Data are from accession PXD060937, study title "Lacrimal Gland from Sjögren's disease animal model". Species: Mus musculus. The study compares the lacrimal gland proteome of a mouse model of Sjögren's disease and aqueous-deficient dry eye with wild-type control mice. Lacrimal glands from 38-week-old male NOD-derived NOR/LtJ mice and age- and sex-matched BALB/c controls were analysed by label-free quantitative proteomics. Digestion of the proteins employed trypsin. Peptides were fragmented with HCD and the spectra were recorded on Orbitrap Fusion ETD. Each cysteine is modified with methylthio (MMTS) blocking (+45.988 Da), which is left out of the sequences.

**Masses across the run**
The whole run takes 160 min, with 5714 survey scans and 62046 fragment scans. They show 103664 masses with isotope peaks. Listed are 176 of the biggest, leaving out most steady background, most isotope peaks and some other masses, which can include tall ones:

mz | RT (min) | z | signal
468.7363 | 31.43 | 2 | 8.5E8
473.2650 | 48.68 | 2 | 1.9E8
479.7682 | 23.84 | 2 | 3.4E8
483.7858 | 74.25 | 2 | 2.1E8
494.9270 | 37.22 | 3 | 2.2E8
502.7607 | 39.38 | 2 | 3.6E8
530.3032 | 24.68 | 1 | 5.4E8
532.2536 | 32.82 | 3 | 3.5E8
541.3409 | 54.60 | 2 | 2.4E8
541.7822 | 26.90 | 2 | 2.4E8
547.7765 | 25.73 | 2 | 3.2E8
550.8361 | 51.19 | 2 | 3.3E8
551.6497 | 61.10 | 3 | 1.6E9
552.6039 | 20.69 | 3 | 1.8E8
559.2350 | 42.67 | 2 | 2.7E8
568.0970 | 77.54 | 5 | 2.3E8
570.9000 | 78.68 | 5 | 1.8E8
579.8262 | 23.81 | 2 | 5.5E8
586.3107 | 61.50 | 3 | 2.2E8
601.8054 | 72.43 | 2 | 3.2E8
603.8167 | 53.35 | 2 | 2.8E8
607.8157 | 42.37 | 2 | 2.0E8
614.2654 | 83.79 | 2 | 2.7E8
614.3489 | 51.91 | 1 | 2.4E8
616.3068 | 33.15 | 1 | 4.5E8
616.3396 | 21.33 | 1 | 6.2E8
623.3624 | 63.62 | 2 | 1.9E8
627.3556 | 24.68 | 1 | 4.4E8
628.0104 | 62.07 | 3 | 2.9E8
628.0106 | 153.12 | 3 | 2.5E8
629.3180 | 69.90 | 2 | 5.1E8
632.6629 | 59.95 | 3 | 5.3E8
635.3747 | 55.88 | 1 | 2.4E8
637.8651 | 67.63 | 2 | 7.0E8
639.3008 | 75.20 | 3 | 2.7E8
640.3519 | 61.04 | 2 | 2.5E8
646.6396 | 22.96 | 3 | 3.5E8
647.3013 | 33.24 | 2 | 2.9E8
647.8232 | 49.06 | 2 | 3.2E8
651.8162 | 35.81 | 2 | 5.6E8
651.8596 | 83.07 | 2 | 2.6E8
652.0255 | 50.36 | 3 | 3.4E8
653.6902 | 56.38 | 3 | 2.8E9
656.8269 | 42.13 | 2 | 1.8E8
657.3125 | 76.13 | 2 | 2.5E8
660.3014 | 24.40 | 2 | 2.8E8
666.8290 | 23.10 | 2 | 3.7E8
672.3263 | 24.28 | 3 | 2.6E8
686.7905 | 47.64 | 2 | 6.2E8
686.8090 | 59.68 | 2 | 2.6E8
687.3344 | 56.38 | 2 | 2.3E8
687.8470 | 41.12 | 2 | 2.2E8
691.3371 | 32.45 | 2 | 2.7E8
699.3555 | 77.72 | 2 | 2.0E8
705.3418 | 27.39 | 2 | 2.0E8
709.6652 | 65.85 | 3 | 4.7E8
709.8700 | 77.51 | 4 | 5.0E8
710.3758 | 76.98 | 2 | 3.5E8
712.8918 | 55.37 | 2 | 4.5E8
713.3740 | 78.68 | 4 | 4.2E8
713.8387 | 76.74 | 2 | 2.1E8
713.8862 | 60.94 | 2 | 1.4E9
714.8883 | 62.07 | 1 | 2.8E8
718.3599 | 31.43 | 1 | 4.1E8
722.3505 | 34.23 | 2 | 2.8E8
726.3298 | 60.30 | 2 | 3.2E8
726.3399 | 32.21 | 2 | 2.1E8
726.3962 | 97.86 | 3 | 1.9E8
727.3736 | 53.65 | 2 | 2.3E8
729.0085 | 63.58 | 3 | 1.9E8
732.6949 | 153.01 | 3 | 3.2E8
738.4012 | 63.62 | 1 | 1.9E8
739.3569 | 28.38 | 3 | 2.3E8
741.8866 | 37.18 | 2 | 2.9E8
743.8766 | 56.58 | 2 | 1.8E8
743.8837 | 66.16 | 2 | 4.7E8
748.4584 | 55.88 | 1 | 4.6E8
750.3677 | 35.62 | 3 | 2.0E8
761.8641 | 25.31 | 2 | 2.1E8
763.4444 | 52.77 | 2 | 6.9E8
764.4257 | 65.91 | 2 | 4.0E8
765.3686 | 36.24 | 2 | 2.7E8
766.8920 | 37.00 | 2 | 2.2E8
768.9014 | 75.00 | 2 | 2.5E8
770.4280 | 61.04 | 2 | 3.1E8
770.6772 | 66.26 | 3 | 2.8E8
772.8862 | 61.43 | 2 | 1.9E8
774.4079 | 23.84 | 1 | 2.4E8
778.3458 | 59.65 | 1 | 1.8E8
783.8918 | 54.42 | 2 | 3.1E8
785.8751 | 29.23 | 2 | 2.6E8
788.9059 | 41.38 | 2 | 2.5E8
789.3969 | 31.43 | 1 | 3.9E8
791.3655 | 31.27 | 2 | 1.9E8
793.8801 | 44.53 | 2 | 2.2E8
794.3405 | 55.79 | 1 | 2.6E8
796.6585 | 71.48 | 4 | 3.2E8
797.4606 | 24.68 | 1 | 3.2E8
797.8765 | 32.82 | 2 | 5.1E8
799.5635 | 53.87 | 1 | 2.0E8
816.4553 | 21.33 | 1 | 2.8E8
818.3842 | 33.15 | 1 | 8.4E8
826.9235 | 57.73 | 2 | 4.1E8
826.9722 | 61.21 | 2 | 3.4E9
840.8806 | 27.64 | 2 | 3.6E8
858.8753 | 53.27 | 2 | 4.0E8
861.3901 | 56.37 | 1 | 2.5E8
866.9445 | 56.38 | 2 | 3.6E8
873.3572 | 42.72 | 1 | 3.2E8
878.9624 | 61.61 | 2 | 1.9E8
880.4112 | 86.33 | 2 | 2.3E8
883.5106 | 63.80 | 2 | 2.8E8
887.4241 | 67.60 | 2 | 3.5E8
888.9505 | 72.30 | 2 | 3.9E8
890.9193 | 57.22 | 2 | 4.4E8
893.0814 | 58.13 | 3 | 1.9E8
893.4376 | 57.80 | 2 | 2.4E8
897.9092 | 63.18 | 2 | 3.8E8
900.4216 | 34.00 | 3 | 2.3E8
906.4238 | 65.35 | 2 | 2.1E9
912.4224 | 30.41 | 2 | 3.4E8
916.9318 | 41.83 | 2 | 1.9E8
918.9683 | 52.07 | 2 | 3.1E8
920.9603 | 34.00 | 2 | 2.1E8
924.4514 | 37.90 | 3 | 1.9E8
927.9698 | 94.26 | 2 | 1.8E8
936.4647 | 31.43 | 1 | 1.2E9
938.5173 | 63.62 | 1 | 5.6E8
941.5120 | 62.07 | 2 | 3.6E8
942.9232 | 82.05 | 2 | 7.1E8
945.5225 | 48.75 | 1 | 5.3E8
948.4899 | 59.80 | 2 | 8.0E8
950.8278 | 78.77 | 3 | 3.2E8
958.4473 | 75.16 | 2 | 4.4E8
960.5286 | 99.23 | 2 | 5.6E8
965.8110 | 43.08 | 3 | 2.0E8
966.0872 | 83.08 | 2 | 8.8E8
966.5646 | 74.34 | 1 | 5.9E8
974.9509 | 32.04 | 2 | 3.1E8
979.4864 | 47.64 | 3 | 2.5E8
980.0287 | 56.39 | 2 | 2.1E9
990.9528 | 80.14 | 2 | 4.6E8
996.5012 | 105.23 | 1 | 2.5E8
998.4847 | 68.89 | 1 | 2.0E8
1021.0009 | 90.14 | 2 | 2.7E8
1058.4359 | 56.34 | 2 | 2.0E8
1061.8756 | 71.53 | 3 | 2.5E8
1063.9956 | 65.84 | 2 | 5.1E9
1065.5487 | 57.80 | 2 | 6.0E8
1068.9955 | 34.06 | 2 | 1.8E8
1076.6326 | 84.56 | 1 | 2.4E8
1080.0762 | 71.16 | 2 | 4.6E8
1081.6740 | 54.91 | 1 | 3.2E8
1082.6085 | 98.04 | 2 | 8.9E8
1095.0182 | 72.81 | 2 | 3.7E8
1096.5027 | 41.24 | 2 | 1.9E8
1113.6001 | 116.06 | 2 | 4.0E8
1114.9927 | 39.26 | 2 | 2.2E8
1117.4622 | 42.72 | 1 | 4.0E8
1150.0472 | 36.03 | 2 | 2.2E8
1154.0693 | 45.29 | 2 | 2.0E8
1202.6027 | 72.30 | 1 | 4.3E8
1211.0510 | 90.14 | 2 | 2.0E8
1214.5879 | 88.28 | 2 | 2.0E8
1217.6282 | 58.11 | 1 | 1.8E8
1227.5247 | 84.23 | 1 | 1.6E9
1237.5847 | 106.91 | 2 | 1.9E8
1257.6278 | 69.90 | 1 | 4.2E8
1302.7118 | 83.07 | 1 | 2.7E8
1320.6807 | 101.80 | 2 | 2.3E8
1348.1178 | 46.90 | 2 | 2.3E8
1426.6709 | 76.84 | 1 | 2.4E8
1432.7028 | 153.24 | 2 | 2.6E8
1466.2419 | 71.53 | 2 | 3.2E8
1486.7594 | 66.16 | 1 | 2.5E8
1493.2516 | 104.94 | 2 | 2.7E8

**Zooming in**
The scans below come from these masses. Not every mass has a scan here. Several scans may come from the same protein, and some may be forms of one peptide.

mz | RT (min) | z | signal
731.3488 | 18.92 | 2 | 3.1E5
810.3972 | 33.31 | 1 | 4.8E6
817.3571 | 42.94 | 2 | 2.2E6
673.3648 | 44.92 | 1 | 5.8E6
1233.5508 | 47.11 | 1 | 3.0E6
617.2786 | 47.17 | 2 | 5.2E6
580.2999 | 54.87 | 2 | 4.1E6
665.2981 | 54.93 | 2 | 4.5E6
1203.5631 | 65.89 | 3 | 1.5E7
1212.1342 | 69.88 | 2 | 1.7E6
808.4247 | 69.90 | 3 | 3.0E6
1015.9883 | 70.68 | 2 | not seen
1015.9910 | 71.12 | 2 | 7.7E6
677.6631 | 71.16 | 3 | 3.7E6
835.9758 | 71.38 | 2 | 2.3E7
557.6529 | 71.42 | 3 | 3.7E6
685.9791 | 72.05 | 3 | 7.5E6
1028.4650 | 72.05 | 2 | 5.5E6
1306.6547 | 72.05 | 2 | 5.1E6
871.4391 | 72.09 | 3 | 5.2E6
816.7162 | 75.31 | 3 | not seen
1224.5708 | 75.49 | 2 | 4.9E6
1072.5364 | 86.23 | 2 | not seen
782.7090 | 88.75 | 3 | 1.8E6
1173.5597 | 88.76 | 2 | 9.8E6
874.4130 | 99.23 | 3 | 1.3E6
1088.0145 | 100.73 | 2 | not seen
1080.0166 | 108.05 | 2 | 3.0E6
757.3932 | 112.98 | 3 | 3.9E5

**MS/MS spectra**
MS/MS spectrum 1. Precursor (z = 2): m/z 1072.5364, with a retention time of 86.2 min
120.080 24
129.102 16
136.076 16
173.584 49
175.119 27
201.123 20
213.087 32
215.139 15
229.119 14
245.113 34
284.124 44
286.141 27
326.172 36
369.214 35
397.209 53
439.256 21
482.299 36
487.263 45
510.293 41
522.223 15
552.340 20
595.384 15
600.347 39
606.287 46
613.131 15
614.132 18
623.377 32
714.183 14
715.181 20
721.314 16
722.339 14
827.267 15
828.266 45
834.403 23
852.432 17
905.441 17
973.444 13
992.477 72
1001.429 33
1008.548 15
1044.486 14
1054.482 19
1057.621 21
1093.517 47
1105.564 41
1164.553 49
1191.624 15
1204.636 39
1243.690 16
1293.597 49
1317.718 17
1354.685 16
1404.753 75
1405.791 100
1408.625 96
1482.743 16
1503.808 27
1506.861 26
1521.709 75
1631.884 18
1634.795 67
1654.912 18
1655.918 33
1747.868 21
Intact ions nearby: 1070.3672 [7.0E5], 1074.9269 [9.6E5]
Possible peptides: {"APDIILLDEATSALDTSNER": 0.99}
Marked peaks: 175.12 y1 | 606.29 y5 | 721.31 y6 | 834.40 y7 | 905.44 y8 | 992.48 y9 | 1093.52 y10 | 1164.55 y11 | 1293.60 y12 | 1408.63 y13 | 1521.71 y14 | 1634.80 y15 | 1747.87 y16 | 284.12 b3 | 397.21 b4 | 510.29 b5 | 623.38 b6 | 369.21 a4 | 482.30 a5 | 595.38 a6 | 326.17 PDI internal | 439.26 PDII internal | 552.34 PDIIL internal
Probable co-eluting peptide: GIDVQQVSLVINYDLPTNR (2+), giving 286.14 b3 | 487.26 y4 | 600.35 y5 | 1105.56 y9 | 1204.64 y10 | 1317.72 y11 | 1404.75 y12 | 1631.88 y14

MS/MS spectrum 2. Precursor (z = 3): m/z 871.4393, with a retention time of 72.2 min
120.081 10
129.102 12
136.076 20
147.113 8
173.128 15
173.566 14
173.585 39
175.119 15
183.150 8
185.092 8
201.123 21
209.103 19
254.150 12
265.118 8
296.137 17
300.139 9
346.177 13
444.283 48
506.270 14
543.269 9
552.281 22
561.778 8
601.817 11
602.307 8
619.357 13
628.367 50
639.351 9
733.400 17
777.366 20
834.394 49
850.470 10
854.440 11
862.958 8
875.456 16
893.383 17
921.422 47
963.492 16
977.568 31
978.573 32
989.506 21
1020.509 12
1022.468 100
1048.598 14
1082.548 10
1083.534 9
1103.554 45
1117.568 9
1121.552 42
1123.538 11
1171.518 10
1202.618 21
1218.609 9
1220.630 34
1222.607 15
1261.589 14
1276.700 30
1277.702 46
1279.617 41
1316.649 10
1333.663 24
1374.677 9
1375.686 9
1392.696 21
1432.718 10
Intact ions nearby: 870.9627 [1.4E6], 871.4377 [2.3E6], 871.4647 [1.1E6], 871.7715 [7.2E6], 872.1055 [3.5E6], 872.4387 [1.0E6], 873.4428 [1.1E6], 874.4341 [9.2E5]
Possible peptides: {"AHSPILNTEGTVIGTVTSGCPSPSLK": 0.99}
Marked peaks: 147.11 y1 | 444.28 y4 | 628.37 y6 | 777.37 y7 | 834.39 y8 | 921.42 y9 | 1022.47 y10 | 1279.62 y13 | 1392.70 y14 | 1202.62 y24^2 | 209.10 b2 | 296.14 b3 | 506.27 b5 | 619.36 b6 | 733.40 b7 | 963.49 b9 | 1020.51 b10 | 1121.55 b11 | 1220.63 b12 | 129.10 y1-H2O | 1261.59 y13-H2O | 1374.68 y14-H2O | 1103.55 b11-H2O | 552.28 b11-H2O^2 | 601.82 b12-H2O^2 | 602.31 b12-NH3^2 | 173.13 TV-CO internal | 185.09 SP internal | 201.12 TV internal | 1375.69 y14-H2O isotope

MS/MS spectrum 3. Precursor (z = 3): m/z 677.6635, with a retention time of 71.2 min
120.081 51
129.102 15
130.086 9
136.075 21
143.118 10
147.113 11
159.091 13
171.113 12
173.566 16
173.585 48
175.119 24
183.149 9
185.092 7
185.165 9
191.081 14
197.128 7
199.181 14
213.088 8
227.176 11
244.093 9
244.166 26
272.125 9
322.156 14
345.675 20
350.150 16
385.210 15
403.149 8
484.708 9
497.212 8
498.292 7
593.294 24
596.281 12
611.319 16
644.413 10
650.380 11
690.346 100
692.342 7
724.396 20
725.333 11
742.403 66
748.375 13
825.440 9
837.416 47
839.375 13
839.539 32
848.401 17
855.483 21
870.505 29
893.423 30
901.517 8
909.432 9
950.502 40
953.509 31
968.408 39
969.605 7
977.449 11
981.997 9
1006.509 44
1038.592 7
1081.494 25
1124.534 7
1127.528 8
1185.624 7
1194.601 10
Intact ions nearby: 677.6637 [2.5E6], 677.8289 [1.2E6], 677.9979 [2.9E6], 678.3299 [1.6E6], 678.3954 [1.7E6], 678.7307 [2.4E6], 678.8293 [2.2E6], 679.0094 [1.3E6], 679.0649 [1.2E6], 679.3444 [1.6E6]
Possible peptides: {"GSSHQVENEILFPGCVLR": 0.99}
Marked peaks: 175.12 y1 | 593.29 y5 | 690.35 y6 | 345.68 y6^2 | 837.42 y7 | 950.50 y8 | 497.21 b5 | 596.28 b6 | 725.33 b7 | 839.38 b8 | 968.41 b9 | 484.71 b9^2 | 1081.49 b10 | 748.38 b14^2 | 403.15 PGCV internal | 120.08 imm. F

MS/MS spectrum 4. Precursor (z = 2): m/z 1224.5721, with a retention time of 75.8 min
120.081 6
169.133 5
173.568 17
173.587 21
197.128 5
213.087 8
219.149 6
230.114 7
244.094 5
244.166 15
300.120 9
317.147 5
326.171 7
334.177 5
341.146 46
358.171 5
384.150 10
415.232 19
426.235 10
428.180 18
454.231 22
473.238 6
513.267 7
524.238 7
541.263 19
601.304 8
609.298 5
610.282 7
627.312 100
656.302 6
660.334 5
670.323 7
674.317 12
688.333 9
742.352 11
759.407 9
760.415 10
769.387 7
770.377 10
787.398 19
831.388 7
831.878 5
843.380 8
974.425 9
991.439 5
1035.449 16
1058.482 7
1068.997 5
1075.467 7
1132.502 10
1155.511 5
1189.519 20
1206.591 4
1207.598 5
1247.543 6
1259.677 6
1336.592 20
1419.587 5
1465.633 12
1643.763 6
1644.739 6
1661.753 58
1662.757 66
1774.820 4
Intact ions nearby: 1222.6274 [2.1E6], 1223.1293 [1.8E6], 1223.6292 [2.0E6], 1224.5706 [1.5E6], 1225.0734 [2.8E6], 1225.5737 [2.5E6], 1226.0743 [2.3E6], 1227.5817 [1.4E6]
Possible peptides: {"FVSPDQLPVEFGGTMTDPDGNPK": 0.99}
Marked peaks: 244.17 y2 | 415.23 y4 | 627.31 y6 | 843.38 y8 | 974.43 y9 | 1075.47 y10 | 1132.50 y11 | 1189.52 y12 | 1336.59 y13 | 1465.63 y14 | 1661.75 y16 | 831.39 y16^2 | 1774.82 y17 | 334.18 b3 | 674.32 b6 | 787.40 b7 | 609.30 y6-H2O | 610.28 y6-NH3 | 1643.76 y16-H2O | 1644.74 y16-NH3 | 656.30 b6-H2O | 769.39 b7-H2O | 770.38 b7-NH3 | 219.15 a2 | 759.41 a7 | 169.13 PV-CO internal | 197.13 PV internal | 213.09 PD internal | 244.09 DQ internal | 300.12 SPD internal | 326.17 PVE internal | 341.15 PDQ internal | 384.15 PDGN internal | 428.18 SPDQ internal | 454.23 PDQL internal | 473.24 PVEF internal | 120.08 imm. F | 1662.76 y16 isotope

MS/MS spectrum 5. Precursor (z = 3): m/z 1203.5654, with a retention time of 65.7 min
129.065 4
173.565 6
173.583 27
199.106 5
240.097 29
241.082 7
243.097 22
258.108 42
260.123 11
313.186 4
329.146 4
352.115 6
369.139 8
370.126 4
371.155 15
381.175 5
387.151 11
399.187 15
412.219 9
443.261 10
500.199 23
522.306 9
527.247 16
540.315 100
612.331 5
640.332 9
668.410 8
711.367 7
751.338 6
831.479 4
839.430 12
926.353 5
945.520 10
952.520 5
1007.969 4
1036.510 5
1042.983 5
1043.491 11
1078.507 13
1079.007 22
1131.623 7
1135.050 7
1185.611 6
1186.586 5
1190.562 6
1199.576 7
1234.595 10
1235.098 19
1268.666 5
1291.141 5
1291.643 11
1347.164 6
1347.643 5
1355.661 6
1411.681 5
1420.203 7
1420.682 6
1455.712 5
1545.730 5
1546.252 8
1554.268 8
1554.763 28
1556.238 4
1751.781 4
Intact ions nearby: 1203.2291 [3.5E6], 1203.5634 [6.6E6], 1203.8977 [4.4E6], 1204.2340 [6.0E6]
Possible peptides: {"QIVSLITHQRTHTTEKPYECGQCEKSFSHK with an M+1 precursor": 0.35}
Marked peaks: 1235.10 b21^2 | 1545.73 b26^2

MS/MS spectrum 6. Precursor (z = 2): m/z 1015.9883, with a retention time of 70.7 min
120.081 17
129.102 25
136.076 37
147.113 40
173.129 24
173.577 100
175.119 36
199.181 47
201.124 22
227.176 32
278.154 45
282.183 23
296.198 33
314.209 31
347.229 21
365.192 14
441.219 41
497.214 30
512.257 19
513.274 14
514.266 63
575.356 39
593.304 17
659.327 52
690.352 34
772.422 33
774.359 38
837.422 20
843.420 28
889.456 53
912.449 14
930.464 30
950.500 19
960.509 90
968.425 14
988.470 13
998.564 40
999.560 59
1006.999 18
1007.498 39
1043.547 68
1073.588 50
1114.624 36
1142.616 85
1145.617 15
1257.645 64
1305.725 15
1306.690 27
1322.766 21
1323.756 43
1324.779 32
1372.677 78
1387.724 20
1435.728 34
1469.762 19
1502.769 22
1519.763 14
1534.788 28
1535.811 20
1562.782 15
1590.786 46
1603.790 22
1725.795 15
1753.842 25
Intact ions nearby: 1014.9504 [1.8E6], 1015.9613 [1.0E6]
Same neutral mass as scan 3, at another charge. Recurring here: that scan's b5, b9, y1, y5, y6, y7 and y8.
Possible peptides: {"GSSHQVENEILFPGCVLR": 0.90}
Marked peaks: 175.12 y1 | 593.30 y5 | 690.35 y6 | 837.42 y7 | 950.50 y8 | 1306.69 y11 | 1435.73 y12 | 1534.79 y13 | 497.21 b5 | 968.43 b9 | 1725.80 b16-H2O | 1007.00 p-H2O^2 | 1007.50 p-NH3^2 | 120.08 imm. F

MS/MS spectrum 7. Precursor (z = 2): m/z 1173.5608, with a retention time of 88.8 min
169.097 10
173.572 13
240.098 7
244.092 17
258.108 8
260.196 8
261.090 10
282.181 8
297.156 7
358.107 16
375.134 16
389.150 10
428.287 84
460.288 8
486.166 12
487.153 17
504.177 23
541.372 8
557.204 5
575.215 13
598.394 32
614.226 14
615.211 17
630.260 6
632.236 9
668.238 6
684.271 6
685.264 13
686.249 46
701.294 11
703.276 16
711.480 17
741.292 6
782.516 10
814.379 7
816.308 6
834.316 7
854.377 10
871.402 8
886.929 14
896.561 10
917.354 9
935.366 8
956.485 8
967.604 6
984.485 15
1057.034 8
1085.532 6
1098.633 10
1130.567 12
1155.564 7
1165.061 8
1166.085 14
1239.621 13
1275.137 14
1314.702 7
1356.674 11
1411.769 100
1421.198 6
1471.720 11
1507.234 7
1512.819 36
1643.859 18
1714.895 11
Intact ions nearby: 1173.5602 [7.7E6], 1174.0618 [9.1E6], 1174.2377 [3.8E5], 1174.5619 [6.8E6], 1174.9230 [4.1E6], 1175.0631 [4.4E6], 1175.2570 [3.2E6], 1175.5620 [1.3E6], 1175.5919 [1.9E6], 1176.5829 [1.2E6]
Possible peptides: {"QDMEQAMTPSEMANALGLPALK": 0.99}
Marked peaks: 260.20 y2 | 428.29 y4 | 541.37 y5 | 598.39 y6 | 711.48 y7 | 782.52 y8 | 896.56 y9 | 967.60 y10 | 1098.63 y11 | 1314.70 y13 | 1411.77 y14 | 1512.82 y15 | 1643.86 y16 | 1714.90 y17 | 244.09 b2 | 375.13 b3 | 504.18 b4 | 632.24 b5 | 703.28 b6 | 834.32 b7 | 935.37 b8 | 358.11 b3-NH3 | 486.17 b4-H2O | 487.15 b4-NH3 | 614.23 b5-H2O | 615.21 b5-NH3 | 685.26 b6-H2O | 686.25 b6-NH3 | 816.31 b7-H2O | 917.35 b8-H2O | 1165.06 p-NH3^2 | 169.10 PA internal | 240.10 EQ-H2O internal | 258.11 EQ internal | 261.09 ME internal | 282.18 LPA internal | 389.15 MEQ internal | 630.26 PSEMAN internal

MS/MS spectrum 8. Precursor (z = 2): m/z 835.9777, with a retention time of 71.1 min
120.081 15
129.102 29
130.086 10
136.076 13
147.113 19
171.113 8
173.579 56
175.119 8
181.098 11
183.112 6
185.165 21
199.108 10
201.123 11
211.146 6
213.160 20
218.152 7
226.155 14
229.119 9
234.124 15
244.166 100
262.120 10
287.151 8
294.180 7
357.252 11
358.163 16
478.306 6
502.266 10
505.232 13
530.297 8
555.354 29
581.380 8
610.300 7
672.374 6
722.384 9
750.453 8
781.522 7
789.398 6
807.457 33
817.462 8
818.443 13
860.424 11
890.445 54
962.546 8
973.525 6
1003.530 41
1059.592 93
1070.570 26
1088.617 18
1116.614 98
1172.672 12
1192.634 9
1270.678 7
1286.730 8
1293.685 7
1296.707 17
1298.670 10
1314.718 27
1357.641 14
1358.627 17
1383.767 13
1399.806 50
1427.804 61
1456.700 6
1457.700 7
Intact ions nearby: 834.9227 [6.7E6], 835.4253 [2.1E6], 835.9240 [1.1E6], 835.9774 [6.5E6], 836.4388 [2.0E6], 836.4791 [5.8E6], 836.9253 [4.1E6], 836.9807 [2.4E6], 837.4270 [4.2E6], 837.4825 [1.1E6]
Possible peptides: {"FRETLQDLLPTLPK": 0.90}
Marked peaks: 147.11 y1 | 244.17 y2 | 357.25 y3 | 555.35 y5 | 781.52 y7 | 890.45 b7 | 1003.53 b8 | 502.27 b8^2 | 1116.61 b9 | 1314.72 b11 | 1427.80 b12 | 129.10 y1-H2O | 130.09 y1-NH3 | 226.16 y2-H2O | 287.15 b2-NH3 | 1296.71 b11-H2O | 1088.62 a9 | 1399.81 a12 | 171.11 PT-CO internal | 181.10 PT-H2O internal | 199.11 PT internal | 201.12 DL-CO internal | 211.15 LP internal | 229.12 DL internal | 120.08 imm. F

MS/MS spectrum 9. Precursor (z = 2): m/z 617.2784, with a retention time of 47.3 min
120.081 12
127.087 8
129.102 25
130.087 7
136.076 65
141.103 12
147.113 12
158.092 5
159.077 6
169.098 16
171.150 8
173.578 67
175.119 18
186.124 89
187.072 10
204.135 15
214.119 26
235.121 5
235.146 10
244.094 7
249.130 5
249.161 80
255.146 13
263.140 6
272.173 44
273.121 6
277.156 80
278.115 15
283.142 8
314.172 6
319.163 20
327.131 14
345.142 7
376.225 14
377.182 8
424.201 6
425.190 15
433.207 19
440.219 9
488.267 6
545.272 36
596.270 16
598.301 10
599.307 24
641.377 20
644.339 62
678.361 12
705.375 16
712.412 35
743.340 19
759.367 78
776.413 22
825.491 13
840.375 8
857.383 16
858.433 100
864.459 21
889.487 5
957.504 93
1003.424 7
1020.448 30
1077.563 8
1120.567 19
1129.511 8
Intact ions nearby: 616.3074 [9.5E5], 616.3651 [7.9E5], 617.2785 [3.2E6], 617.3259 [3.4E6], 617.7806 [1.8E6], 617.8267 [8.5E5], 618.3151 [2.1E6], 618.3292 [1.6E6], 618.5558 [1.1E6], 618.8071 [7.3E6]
Possible peptides: {"NVYNFYNN(deam)GK": 0.99}
Marked peaks: 147.11 y1 | 204.14 y2 | 319.16 y3 | 433.21 y4 | 596.27 y5 | 743.34 y6 | 857.38 y7 | 1020.45 y8 | 214.12 b2 | 377.18 b3 | 129.10 y1-H2O | 130.09 y1-NH3 | 1003.42 y8-NH3 | 186.12 a2 | 120.08 imm. F | 136.08 imm. Y

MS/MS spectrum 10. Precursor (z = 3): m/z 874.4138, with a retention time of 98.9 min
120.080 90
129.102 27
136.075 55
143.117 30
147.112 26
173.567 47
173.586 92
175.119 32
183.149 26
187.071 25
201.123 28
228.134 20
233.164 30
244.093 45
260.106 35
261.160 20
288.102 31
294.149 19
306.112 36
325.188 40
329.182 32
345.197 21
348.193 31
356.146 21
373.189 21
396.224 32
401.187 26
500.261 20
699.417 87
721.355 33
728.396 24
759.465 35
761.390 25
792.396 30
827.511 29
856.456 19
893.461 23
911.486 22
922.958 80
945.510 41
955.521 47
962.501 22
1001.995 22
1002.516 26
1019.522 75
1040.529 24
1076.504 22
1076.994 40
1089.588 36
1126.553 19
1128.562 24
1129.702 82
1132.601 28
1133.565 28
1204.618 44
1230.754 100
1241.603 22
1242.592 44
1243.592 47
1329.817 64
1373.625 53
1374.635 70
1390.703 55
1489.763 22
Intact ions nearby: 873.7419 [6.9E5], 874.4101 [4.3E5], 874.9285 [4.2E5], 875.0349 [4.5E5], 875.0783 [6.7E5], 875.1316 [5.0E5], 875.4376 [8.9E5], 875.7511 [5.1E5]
Possible peptides: {"GEGILCGTPEEVWDCIKPVASGLR": 0.99}
Marked peaks: 175.12 y1 | 699.42 y7 | 827.51 y8 | 1089.59 y10 | 1204.62 y11 | 1390.70 y12 | 1489.76 y13 | 922.96 y16^2 | 1002.00 y18^2 | 1076.50 y19^2 | 187.07 b2 | 244.09 b3 | 329.18 ASGL internal | 356.15 PEE internal

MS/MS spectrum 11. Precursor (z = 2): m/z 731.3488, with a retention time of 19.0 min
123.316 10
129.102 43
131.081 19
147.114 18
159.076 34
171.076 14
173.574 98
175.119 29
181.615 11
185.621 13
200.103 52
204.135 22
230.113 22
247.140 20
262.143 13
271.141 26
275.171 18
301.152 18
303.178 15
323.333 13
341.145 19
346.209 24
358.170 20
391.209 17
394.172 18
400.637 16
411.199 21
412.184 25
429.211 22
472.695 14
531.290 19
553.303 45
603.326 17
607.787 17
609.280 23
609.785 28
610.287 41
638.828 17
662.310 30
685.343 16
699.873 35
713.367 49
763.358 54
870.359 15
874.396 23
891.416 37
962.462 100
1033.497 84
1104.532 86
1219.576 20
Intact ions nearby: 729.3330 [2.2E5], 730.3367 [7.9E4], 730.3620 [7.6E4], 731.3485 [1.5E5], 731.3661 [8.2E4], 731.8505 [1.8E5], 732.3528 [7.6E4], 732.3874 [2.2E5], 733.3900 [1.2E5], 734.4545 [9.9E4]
Possible peptides: no reliable match

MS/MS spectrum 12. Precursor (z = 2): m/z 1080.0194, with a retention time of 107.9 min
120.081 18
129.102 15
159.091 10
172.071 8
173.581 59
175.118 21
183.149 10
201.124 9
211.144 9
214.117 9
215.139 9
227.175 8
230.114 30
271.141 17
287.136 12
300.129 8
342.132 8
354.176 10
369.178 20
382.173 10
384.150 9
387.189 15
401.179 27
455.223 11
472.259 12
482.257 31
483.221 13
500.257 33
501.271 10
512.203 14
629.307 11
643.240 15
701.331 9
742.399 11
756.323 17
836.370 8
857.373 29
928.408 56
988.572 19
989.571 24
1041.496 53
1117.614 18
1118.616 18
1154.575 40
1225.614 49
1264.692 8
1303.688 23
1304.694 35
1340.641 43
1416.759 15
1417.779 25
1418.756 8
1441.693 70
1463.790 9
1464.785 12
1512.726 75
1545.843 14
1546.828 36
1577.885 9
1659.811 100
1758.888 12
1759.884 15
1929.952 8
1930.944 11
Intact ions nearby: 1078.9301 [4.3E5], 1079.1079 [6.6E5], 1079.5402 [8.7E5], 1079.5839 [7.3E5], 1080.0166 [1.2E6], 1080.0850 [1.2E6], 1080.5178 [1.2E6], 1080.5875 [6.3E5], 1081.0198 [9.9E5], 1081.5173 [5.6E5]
Possible peptides: {"TQGNVFATDAILATLMSCTR": 0.99}
Marked peaks: 175.12 y1 | 512.20 y4 | 643.24 y5 | 756.32 y6 | 857.37 y7 | 928.41 y8 | 1041.50 y9 | 1154.58 y10 | 1225.61 y11 | 1340.64 y12 | 1441.69 y13 | 1512.73 y14 | 1659.81 y15 | 1758.89 y16 | 1929.95 y18 | 230.11 b2 | 287.14 b3 | 401.18 b4 | 384.15 b4-NH3 | 483.22 b5-NH3 | 629.31 b6-H2O | 701.33 b7-NH3 | 172.07 GN internal | 214.12 NV internal | 215.14 TL internal | 227.18 IL internal | 271.14 GNV internal | 300.13 QGN internal | 120.08 imm. F | 1759.88 y16 isotope | 1930.94 y18 isotope

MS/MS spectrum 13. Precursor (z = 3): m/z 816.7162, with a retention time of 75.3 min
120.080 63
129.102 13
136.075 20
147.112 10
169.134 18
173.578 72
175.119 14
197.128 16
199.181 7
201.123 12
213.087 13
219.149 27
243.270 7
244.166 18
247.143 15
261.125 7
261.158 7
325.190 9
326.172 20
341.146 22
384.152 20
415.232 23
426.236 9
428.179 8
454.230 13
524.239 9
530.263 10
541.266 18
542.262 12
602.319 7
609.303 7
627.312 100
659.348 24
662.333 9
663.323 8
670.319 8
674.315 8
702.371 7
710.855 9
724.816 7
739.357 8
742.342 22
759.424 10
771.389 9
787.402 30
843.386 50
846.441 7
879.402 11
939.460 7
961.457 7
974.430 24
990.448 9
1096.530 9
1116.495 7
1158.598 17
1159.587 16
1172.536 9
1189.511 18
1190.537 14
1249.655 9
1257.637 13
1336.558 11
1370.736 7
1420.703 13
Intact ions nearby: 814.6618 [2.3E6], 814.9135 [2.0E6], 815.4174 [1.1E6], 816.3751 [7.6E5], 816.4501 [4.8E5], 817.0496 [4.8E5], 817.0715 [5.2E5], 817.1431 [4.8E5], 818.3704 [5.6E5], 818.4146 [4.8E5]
Same neutral mass as scan 4, at another charge and at about the same time. Recurring here: that scan's b6, b7, y2, y4, y6, y8, y9 and y12.
Possible peptides: {"FVSPDQLPVEFGGTMTDPDGNPK": 0.99}
Marked peaks: 147.11 y1 | 244.17 y2 | 415.23 y4 | 530.26 y5 | 627.31 y6 | 742.34 y7 | 843.39 y8 | 974.43 y9 | 1189.51 y12 | 1336.56 y13 | 247.14 b2 | 674.32 b6 | 787.40 b7 | 129.10 y1-H2O | 609.30 y6-H2O | 724.82 y14-NH3^2 | 879.40 y17-NH3^2 | 219.15 a2 | 169.13 PV-CO internal | 197.13 PV internal | 213.09 PD internal | 326.17 PVE internal | 341.15 PDQ internal | 384.15 PDGN internal | 428.18 SPDQ internal | 454.23 PDQL internal | 120.08 imm. F

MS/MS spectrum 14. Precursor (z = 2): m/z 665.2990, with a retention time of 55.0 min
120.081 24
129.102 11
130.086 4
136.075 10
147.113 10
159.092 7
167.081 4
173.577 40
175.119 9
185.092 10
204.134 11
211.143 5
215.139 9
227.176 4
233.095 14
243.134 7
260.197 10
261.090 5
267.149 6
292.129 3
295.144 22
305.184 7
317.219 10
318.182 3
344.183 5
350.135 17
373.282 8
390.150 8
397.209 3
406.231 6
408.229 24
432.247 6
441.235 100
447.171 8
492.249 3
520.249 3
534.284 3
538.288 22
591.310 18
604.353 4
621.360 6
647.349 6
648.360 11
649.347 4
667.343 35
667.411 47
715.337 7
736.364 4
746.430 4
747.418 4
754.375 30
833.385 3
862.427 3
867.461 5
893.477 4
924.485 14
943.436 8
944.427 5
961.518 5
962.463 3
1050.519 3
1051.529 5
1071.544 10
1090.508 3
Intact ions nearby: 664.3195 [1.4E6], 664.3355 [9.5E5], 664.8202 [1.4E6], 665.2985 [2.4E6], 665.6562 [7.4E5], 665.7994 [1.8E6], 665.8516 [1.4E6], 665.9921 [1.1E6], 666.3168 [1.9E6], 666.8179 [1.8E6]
Possible peptides: {"SCAEFVSGSQLR": 0.90}
Marked peaks: 175.12 y1 | 647.35 y6 | 746.43 y7 | 893.48 y8 | 538.29 y10-H2O^2 | 120.08 imm. F

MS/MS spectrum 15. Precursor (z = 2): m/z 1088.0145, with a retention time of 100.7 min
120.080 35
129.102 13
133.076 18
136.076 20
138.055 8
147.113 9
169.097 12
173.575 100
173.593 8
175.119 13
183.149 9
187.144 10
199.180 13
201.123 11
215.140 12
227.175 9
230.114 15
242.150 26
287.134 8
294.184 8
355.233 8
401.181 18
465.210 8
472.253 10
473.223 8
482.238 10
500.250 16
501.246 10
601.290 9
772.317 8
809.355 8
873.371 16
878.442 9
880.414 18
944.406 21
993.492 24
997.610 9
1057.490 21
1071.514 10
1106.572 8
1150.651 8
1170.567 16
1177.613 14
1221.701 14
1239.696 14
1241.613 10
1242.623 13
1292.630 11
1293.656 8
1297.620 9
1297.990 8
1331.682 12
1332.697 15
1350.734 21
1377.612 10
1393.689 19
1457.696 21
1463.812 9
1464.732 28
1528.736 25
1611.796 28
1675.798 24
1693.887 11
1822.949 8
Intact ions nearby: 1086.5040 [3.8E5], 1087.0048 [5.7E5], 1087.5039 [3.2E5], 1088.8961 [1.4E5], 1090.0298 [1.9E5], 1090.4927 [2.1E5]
Compared with scan 12, this peptide measures about 15.99 Da heavier. Shared peaks include scan 12's b2, b3, b4 and y1. Moved by the same mass: scan 12's y6 to 772.32, y7 to 873.37, y8 to 944.41, y9 to 1057.49, y10 to 1170.57.
Possible peptides: {"TQGNVFATDAILATLM(ox)SCTR": 0.99}
Marked peaks: 175.12 y1 | 772.32 y6 | 873.37 y7 | 944.41 y8 | 1057.49 y9 | 1170.57 y10 | 1241.61 y11 | 1457.70 y13 | 1528.74 y14 | 1675.80 y15 | 230.11 b2 | 287.13 b3 | 401.18 b4 | 500.25 b5 | 993.49 y9-CH4SO | 1106.57 y10-CH4SO | 1177.61 y11-CH4SO | 1393.69 y13-CH4SO | 1464.73 y14-CH4SO | 1611.80 y15-CH4SO | 482.24 b5-H2O | 472.25 a5 | 120.08 imm. F | 1242.62 y11 isotope

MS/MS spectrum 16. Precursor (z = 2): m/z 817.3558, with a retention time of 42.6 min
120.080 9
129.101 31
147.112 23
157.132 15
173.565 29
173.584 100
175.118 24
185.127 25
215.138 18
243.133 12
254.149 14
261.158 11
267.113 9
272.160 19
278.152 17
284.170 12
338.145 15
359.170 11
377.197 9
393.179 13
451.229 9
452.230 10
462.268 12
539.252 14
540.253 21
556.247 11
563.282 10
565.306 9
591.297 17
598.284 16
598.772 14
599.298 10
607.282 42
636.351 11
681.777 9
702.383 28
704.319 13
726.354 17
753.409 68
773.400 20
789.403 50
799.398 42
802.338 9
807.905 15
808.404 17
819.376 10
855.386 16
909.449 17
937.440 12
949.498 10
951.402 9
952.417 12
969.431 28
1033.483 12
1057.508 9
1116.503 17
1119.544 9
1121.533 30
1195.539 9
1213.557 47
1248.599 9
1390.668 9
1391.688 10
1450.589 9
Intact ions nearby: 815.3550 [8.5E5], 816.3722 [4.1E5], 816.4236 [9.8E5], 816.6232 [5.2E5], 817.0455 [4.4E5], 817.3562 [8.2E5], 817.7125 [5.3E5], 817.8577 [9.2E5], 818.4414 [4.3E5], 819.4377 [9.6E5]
Possible peptides: {"LASCPFNEQADQHK": 0.99}
Marked peaks: 147.11 y1 | 284.17 y2 | 598.28 y5 | 726.35 y6 | 855.39 y7 | 969.43 y8 | 1116.50 y9 | 1213.56 y10 | 607.28 y10^2 | 681.78 y11^2 | 185.13 b2 | 272.16 b3 | 129.10 y1-H2O | 952.42 y8-NH3 | 1195.54 y10-H2O | 598.77 y10-NH3^2 | 254.15 b3-H2O | 157.13 a2 | 359.17 PFN internal | 120.08 imm. F

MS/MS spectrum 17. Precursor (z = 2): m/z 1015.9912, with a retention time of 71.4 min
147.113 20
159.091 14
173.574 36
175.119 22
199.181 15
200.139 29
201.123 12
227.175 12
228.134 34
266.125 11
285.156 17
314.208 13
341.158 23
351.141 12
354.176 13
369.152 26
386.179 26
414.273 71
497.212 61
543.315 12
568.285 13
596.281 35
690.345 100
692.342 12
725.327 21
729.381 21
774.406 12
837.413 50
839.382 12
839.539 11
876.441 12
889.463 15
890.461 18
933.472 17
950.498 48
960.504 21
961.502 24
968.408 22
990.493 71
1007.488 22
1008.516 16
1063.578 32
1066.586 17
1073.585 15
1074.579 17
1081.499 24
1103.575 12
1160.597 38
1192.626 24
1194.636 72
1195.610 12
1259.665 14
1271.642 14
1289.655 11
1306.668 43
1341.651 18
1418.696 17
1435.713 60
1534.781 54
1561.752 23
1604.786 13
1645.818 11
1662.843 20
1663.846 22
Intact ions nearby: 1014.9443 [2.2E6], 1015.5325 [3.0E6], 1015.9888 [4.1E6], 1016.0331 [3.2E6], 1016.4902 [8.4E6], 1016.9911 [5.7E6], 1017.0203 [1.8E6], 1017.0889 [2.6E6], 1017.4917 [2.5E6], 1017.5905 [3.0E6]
The same neutral mass as scan 3, in a different charge state and at about the same time. Recurring here: that scan's b6, b7, b9, b10, y1, y6, y7 and y8.
Possible peptides: {"GSSHQVENEILFPGCVLR": 0.99}
Marked peaks: 175.12 y1 | 690.35 y6 | 837.41 y7 | 950.50 y8 | 1063.58 y9 | 1192.63 y10 | 1306.67 y11 | 1435.71 y12 | 1534.78 y13 | 1662.84 y14 | 369.15 b4 | 497.21 b5 | 596.28 b6 | 725.33 b7 | 968.41 b9 | 1081.50 b10 | 1341.65 b12 | 933.47 y8-NH3 | 1418.70 y12-NH3 | 1645.82 y14-NH3 | 351.14 b4-H2O | 341.16 a4 | 568.29 a6 | 1007.49 p-NH3^2 | 199.18 IL-CO internal | 227.18 IL internal | 266.13 HQ internal | 1663.85 y14 isotope
Probable co-eluting peptide: NIGWGTDQGIGGFGEEPGIK (2+), giving 147.11 y1 | 228.13 b2 | 285.16 b3 | 414.27 y4 | 543.32 y5 | 729.38 y7 | 990.49 y10 | 1103.58 y11 | 1160.60 y12 | 1561.75 y16

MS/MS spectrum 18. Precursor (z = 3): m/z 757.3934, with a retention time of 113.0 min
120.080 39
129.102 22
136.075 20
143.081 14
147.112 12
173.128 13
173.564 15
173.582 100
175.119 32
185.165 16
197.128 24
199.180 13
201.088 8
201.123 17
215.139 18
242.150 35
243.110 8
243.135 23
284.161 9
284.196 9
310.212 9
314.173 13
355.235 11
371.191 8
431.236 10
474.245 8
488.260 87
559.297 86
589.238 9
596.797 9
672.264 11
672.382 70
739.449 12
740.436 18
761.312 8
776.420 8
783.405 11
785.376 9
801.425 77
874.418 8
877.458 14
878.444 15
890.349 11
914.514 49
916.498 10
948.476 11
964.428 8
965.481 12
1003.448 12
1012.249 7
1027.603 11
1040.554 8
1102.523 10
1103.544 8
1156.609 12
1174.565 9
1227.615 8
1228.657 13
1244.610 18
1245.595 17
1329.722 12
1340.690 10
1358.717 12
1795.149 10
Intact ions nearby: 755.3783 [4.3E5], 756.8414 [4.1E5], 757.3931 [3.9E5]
Possible peptides: none found

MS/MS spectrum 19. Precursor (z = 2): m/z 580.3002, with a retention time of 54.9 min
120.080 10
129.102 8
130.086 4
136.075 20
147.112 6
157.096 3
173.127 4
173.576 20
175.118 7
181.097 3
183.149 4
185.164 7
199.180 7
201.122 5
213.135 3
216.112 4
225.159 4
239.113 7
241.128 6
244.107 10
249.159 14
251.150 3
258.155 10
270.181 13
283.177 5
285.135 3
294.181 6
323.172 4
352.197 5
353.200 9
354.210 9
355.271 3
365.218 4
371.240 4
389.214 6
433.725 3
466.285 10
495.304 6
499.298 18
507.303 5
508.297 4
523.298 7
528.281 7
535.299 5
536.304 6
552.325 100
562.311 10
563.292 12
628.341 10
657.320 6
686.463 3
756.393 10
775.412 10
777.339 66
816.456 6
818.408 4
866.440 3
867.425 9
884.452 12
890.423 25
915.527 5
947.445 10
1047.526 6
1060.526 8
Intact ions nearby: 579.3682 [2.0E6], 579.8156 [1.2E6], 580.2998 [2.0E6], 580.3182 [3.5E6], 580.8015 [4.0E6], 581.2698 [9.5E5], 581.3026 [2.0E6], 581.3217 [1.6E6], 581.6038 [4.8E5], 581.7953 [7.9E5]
Possible peptides: {"VGLICEGAPVR": 0.99}
Marked peaks: 175.12 y1 | 371.24 y3 | 499.30 y5 | 628.34 y6 | 777.34 y7 | 890.42 y8 | 1060.53 y10 | 157.10 b2 | 270.18 b3 | 354.21 y3-NH3 | 129.10 a2

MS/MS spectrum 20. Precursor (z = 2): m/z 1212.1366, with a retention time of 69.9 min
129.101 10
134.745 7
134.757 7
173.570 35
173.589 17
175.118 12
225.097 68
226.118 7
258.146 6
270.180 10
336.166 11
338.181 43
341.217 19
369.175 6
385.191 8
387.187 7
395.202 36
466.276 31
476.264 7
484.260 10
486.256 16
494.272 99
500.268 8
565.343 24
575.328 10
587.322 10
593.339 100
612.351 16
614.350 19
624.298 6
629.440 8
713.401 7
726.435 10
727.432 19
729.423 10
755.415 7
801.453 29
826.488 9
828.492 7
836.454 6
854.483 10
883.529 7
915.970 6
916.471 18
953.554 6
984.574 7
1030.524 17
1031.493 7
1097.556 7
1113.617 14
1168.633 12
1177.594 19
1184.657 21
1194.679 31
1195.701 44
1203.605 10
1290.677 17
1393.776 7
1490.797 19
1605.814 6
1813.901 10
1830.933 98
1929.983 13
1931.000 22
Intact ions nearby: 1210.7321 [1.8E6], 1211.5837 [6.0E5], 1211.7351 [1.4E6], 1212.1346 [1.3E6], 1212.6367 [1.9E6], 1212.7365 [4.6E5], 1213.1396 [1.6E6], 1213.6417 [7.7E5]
Possible peptides: {"SHIGVVPQDTVLFNDTIANNIR": 0.99}
Marked peaks: 175.12 y1 | 587.32 y5 | 801.45 y7 | 916.47 y8 | 1030.52 y9 | 1177.59 y10 | 1290.68 y11 | 1490.80 y13 | 1605.81 y14 | 1830.93 y16 | 915.97 y16^2 | 1929.98 y17 | 225.10 b2 | 338.18 b3 | 395.20 b4 | 494.27 b5 | 593.34 b6 | 1813.90 y16-NH3 | 476.26 b5-H2O | 575.33 b6-H2O | 466.28 a5 | 565.34 a6 | 226.12 PQ internal | 270.18 IGV internal | 1931.00 y17 isotope

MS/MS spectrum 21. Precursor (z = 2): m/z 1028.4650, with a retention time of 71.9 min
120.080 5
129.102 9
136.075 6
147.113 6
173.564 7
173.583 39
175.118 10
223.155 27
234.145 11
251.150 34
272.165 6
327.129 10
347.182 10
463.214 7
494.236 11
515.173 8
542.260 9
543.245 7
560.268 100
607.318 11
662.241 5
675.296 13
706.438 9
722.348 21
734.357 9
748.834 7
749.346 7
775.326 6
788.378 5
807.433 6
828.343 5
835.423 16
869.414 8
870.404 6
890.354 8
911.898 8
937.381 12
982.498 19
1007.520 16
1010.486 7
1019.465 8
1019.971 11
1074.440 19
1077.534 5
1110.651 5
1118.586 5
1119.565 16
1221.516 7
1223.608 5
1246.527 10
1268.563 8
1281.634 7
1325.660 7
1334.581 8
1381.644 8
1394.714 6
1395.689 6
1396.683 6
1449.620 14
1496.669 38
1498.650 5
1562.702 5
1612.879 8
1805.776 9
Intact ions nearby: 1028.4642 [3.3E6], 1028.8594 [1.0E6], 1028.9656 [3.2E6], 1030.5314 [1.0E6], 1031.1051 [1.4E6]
Possible peptides: {"HLNEIDLFHCIDPNDSK": 0.99}
Marked peaks: 147.11 y1 | 234.15 y2 | 463.21 y4 | 560.27 y5 | 675.30 y6 | 788.38 y7 | 937.38 y8 | 1074.44 y9 | 1221.52 y10 | 1334.58 y11 | 1449.62 y12 | 1562.70 y13 | 1805.78 y15 | 251.15 b2 | 494.24 b4 | 607.32 b5 | 722.35 b6 | 835.42 b7 | 982.50 b8 | 1119.57 b9 | 1268.56 b10 | 1381.64 b11 | 1496.67 b12 | 748.83 b12^2 | 911.90 b15^2 | 129.10 y1-H2O | 542.26 y5-H2O | 543.25 y5-NH3 | 347.18 b3-H2O | 223.16 a2 | 807.43 a7 | 1019.47 p-H2O^2 | 1019.97 p-NH3^2 | 327.13 DPN internal | 515.17 HCID internal | 120.08 imm. F

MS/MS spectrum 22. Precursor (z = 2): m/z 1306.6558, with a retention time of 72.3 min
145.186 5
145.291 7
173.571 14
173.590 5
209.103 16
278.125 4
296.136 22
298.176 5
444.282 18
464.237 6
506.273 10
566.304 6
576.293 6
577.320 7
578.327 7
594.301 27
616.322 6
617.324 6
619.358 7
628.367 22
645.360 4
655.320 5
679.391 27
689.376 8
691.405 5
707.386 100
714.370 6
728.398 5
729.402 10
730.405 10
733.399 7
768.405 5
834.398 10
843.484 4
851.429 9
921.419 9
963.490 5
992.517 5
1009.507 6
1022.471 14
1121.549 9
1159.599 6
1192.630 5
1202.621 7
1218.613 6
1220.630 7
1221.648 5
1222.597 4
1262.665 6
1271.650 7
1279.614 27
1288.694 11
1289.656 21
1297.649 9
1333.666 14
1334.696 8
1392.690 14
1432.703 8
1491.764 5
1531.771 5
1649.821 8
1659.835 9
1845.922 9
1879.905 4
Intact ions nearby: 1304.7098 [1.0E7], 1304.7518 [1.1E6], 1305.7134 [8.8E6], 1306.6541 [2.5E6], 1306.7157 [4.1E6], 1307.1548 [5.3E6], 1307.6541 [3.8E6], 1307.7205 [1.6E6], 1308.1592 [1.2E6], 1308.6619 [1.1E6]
The same neutral mass as scan 2, at another charge and at about the same time. Recurring here: scan 2's y4, y6, y8, y9, y10, y13, y14 and y24^2.
Possible peptides: {"AHSPILNTEGTVIGTVTSGCPSPSLK": 0.99}
Marked peaks: 444.28 y4 | 628.37 y6 | 834.40 y8 | 921.42 y9 | 1022.47 y10 | 1222.60 y12 | 1279.61 y13 | 1392.69 y14 | 1649.82 y17 | 1879.91 y19 | 1202.62 y24^2 | 209.10 b2 | 296.14 b3 | 506.27 b5 | 619.36 b6 | 733.40 b7 | 963.49 b9 | 1121.55 b11 | 1220.63 b12 | 1491.76 b15 | 278.13 b3-H2O | 1192.63 a12 | 1297.65 p-H2O^2 | 298.18 SPI internal

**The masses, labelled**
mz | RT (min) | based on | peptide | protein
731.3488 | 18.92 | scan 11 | not assigned | -
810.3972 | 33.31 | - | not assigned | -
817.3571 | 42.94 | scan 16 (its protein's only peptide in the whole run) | LASCPFNEQADQHK | Cystatin ap5 (Q6IE35) (rests on one peptide)
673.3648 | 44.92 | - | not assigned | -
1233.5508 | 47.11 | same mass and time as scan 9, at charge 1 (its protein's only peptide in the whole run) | NVYNFYNN(deam)GK | Cystatin ap5 (Q6IE35) (rests on one peptide)
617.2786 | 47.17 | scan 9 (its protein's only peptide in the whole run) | NVYNFYNN(deam)GK | Cystatin ap5 (Q6IE35) (rests on one peptide)
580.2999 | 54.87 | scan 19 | VGLICEGAPVR | Amt
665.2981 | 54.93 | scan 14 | SCAEFVSGSQLR | Atp5pd
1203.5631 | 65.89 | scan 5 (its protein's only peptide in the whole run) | QIVSLITHQRTHTTEKPYECGQCEKSFSHK with an M+1 precursor (only a guess) | ZNF418, if the peptide is right (rests on one peptide)
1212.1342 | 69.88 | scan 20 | SHIGVVPQDTVLFNDTIANNIR | Abcb6
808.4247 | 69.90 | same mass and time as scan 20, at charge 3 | SHIGVVPQDTVLFNDTIANNIR | Abcb6
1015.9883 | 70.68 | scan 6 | GSSHQVENEILFPGCVLR | Sec14l4
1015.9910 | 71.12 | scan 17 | GSSHQVENEILFPGCVLR | Sec14l4
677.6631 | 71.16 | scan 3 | GSSHQVENEILFPGCVLR | Sec14l4
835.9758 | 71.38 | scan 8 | FRETLQDLLPTLPK | Sec14l4
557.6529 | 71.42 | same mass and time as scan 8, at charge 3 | FRETLQDLLPTLPK | Sec14l4
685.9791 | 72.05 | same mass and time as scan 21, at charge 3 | HLNEIDLFHCIDPNDSK | Ptges3
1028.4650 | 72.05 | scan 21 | HLNEIDLFHCIDPNDSK | Ptges3
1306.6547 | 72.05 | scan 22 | AHSPILNTEGTVIGTVTSGCPSPSLK | Amt
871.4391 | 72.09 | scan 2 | AHSPILNTEGTVIGTVTSGCPSPSLK | Amt
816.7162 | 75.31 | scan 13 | FVSPDQLPVEFGGTMTDPDGNPK | Sec14l4
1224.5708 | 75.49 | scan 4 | FVSPDQLPVEFGGTMTDPDGNPK | Sec14l4
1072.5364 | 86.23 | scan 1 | APDIILLDEATSALDTSNER | Abcb6
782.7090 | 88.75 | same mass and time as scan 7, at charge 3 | QDMEQAMTPSEMANALGLPALK | Arl1
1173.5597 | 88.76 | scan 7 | QDMEQAMTPSEMANALGLPALK | Arl1
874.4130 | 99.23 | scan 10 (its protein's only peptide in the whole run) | GEGILCGTPEEVWDCIKPVASGLR | Stard5 (rests on one peptide)
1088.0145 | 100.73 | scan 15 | TQGNVFATDAILATLM(ox)SCTR | Eif3d
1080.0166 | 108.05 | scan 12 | TQGNVFATDAILATLMSCTR | Eif3d
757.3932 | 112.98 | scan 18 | not assigned | -

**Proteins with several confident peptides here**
- Scans 1 and 20: 2 peptides of ATP-binding cassette sub-family B member 6 (Abcb6, Q9DC29). These scans cover residues 664-685 and 744-763 of its 842 residues.
- Scans 2, 19 and 22: 2 peptides of Aminomethyltransferase, mitochondrial (Amt, Q8CFA2). These scans cover residues 321-357 of its 403 residues.
- Scans 3, 4, 6, 8, 13 and 17: 3 peptides of SEC14-like protein 4 (Sec14l4, Q8R0F9). These scans cover residues 19-32, 231-253 and 287-304 of its 403 residues.
- Scans 9 and 16: 2 peptides of Cystatin ap5 (Gm1330, Q6IE35). These scans cover residues 55-64 and 131-144 of its 184 residues.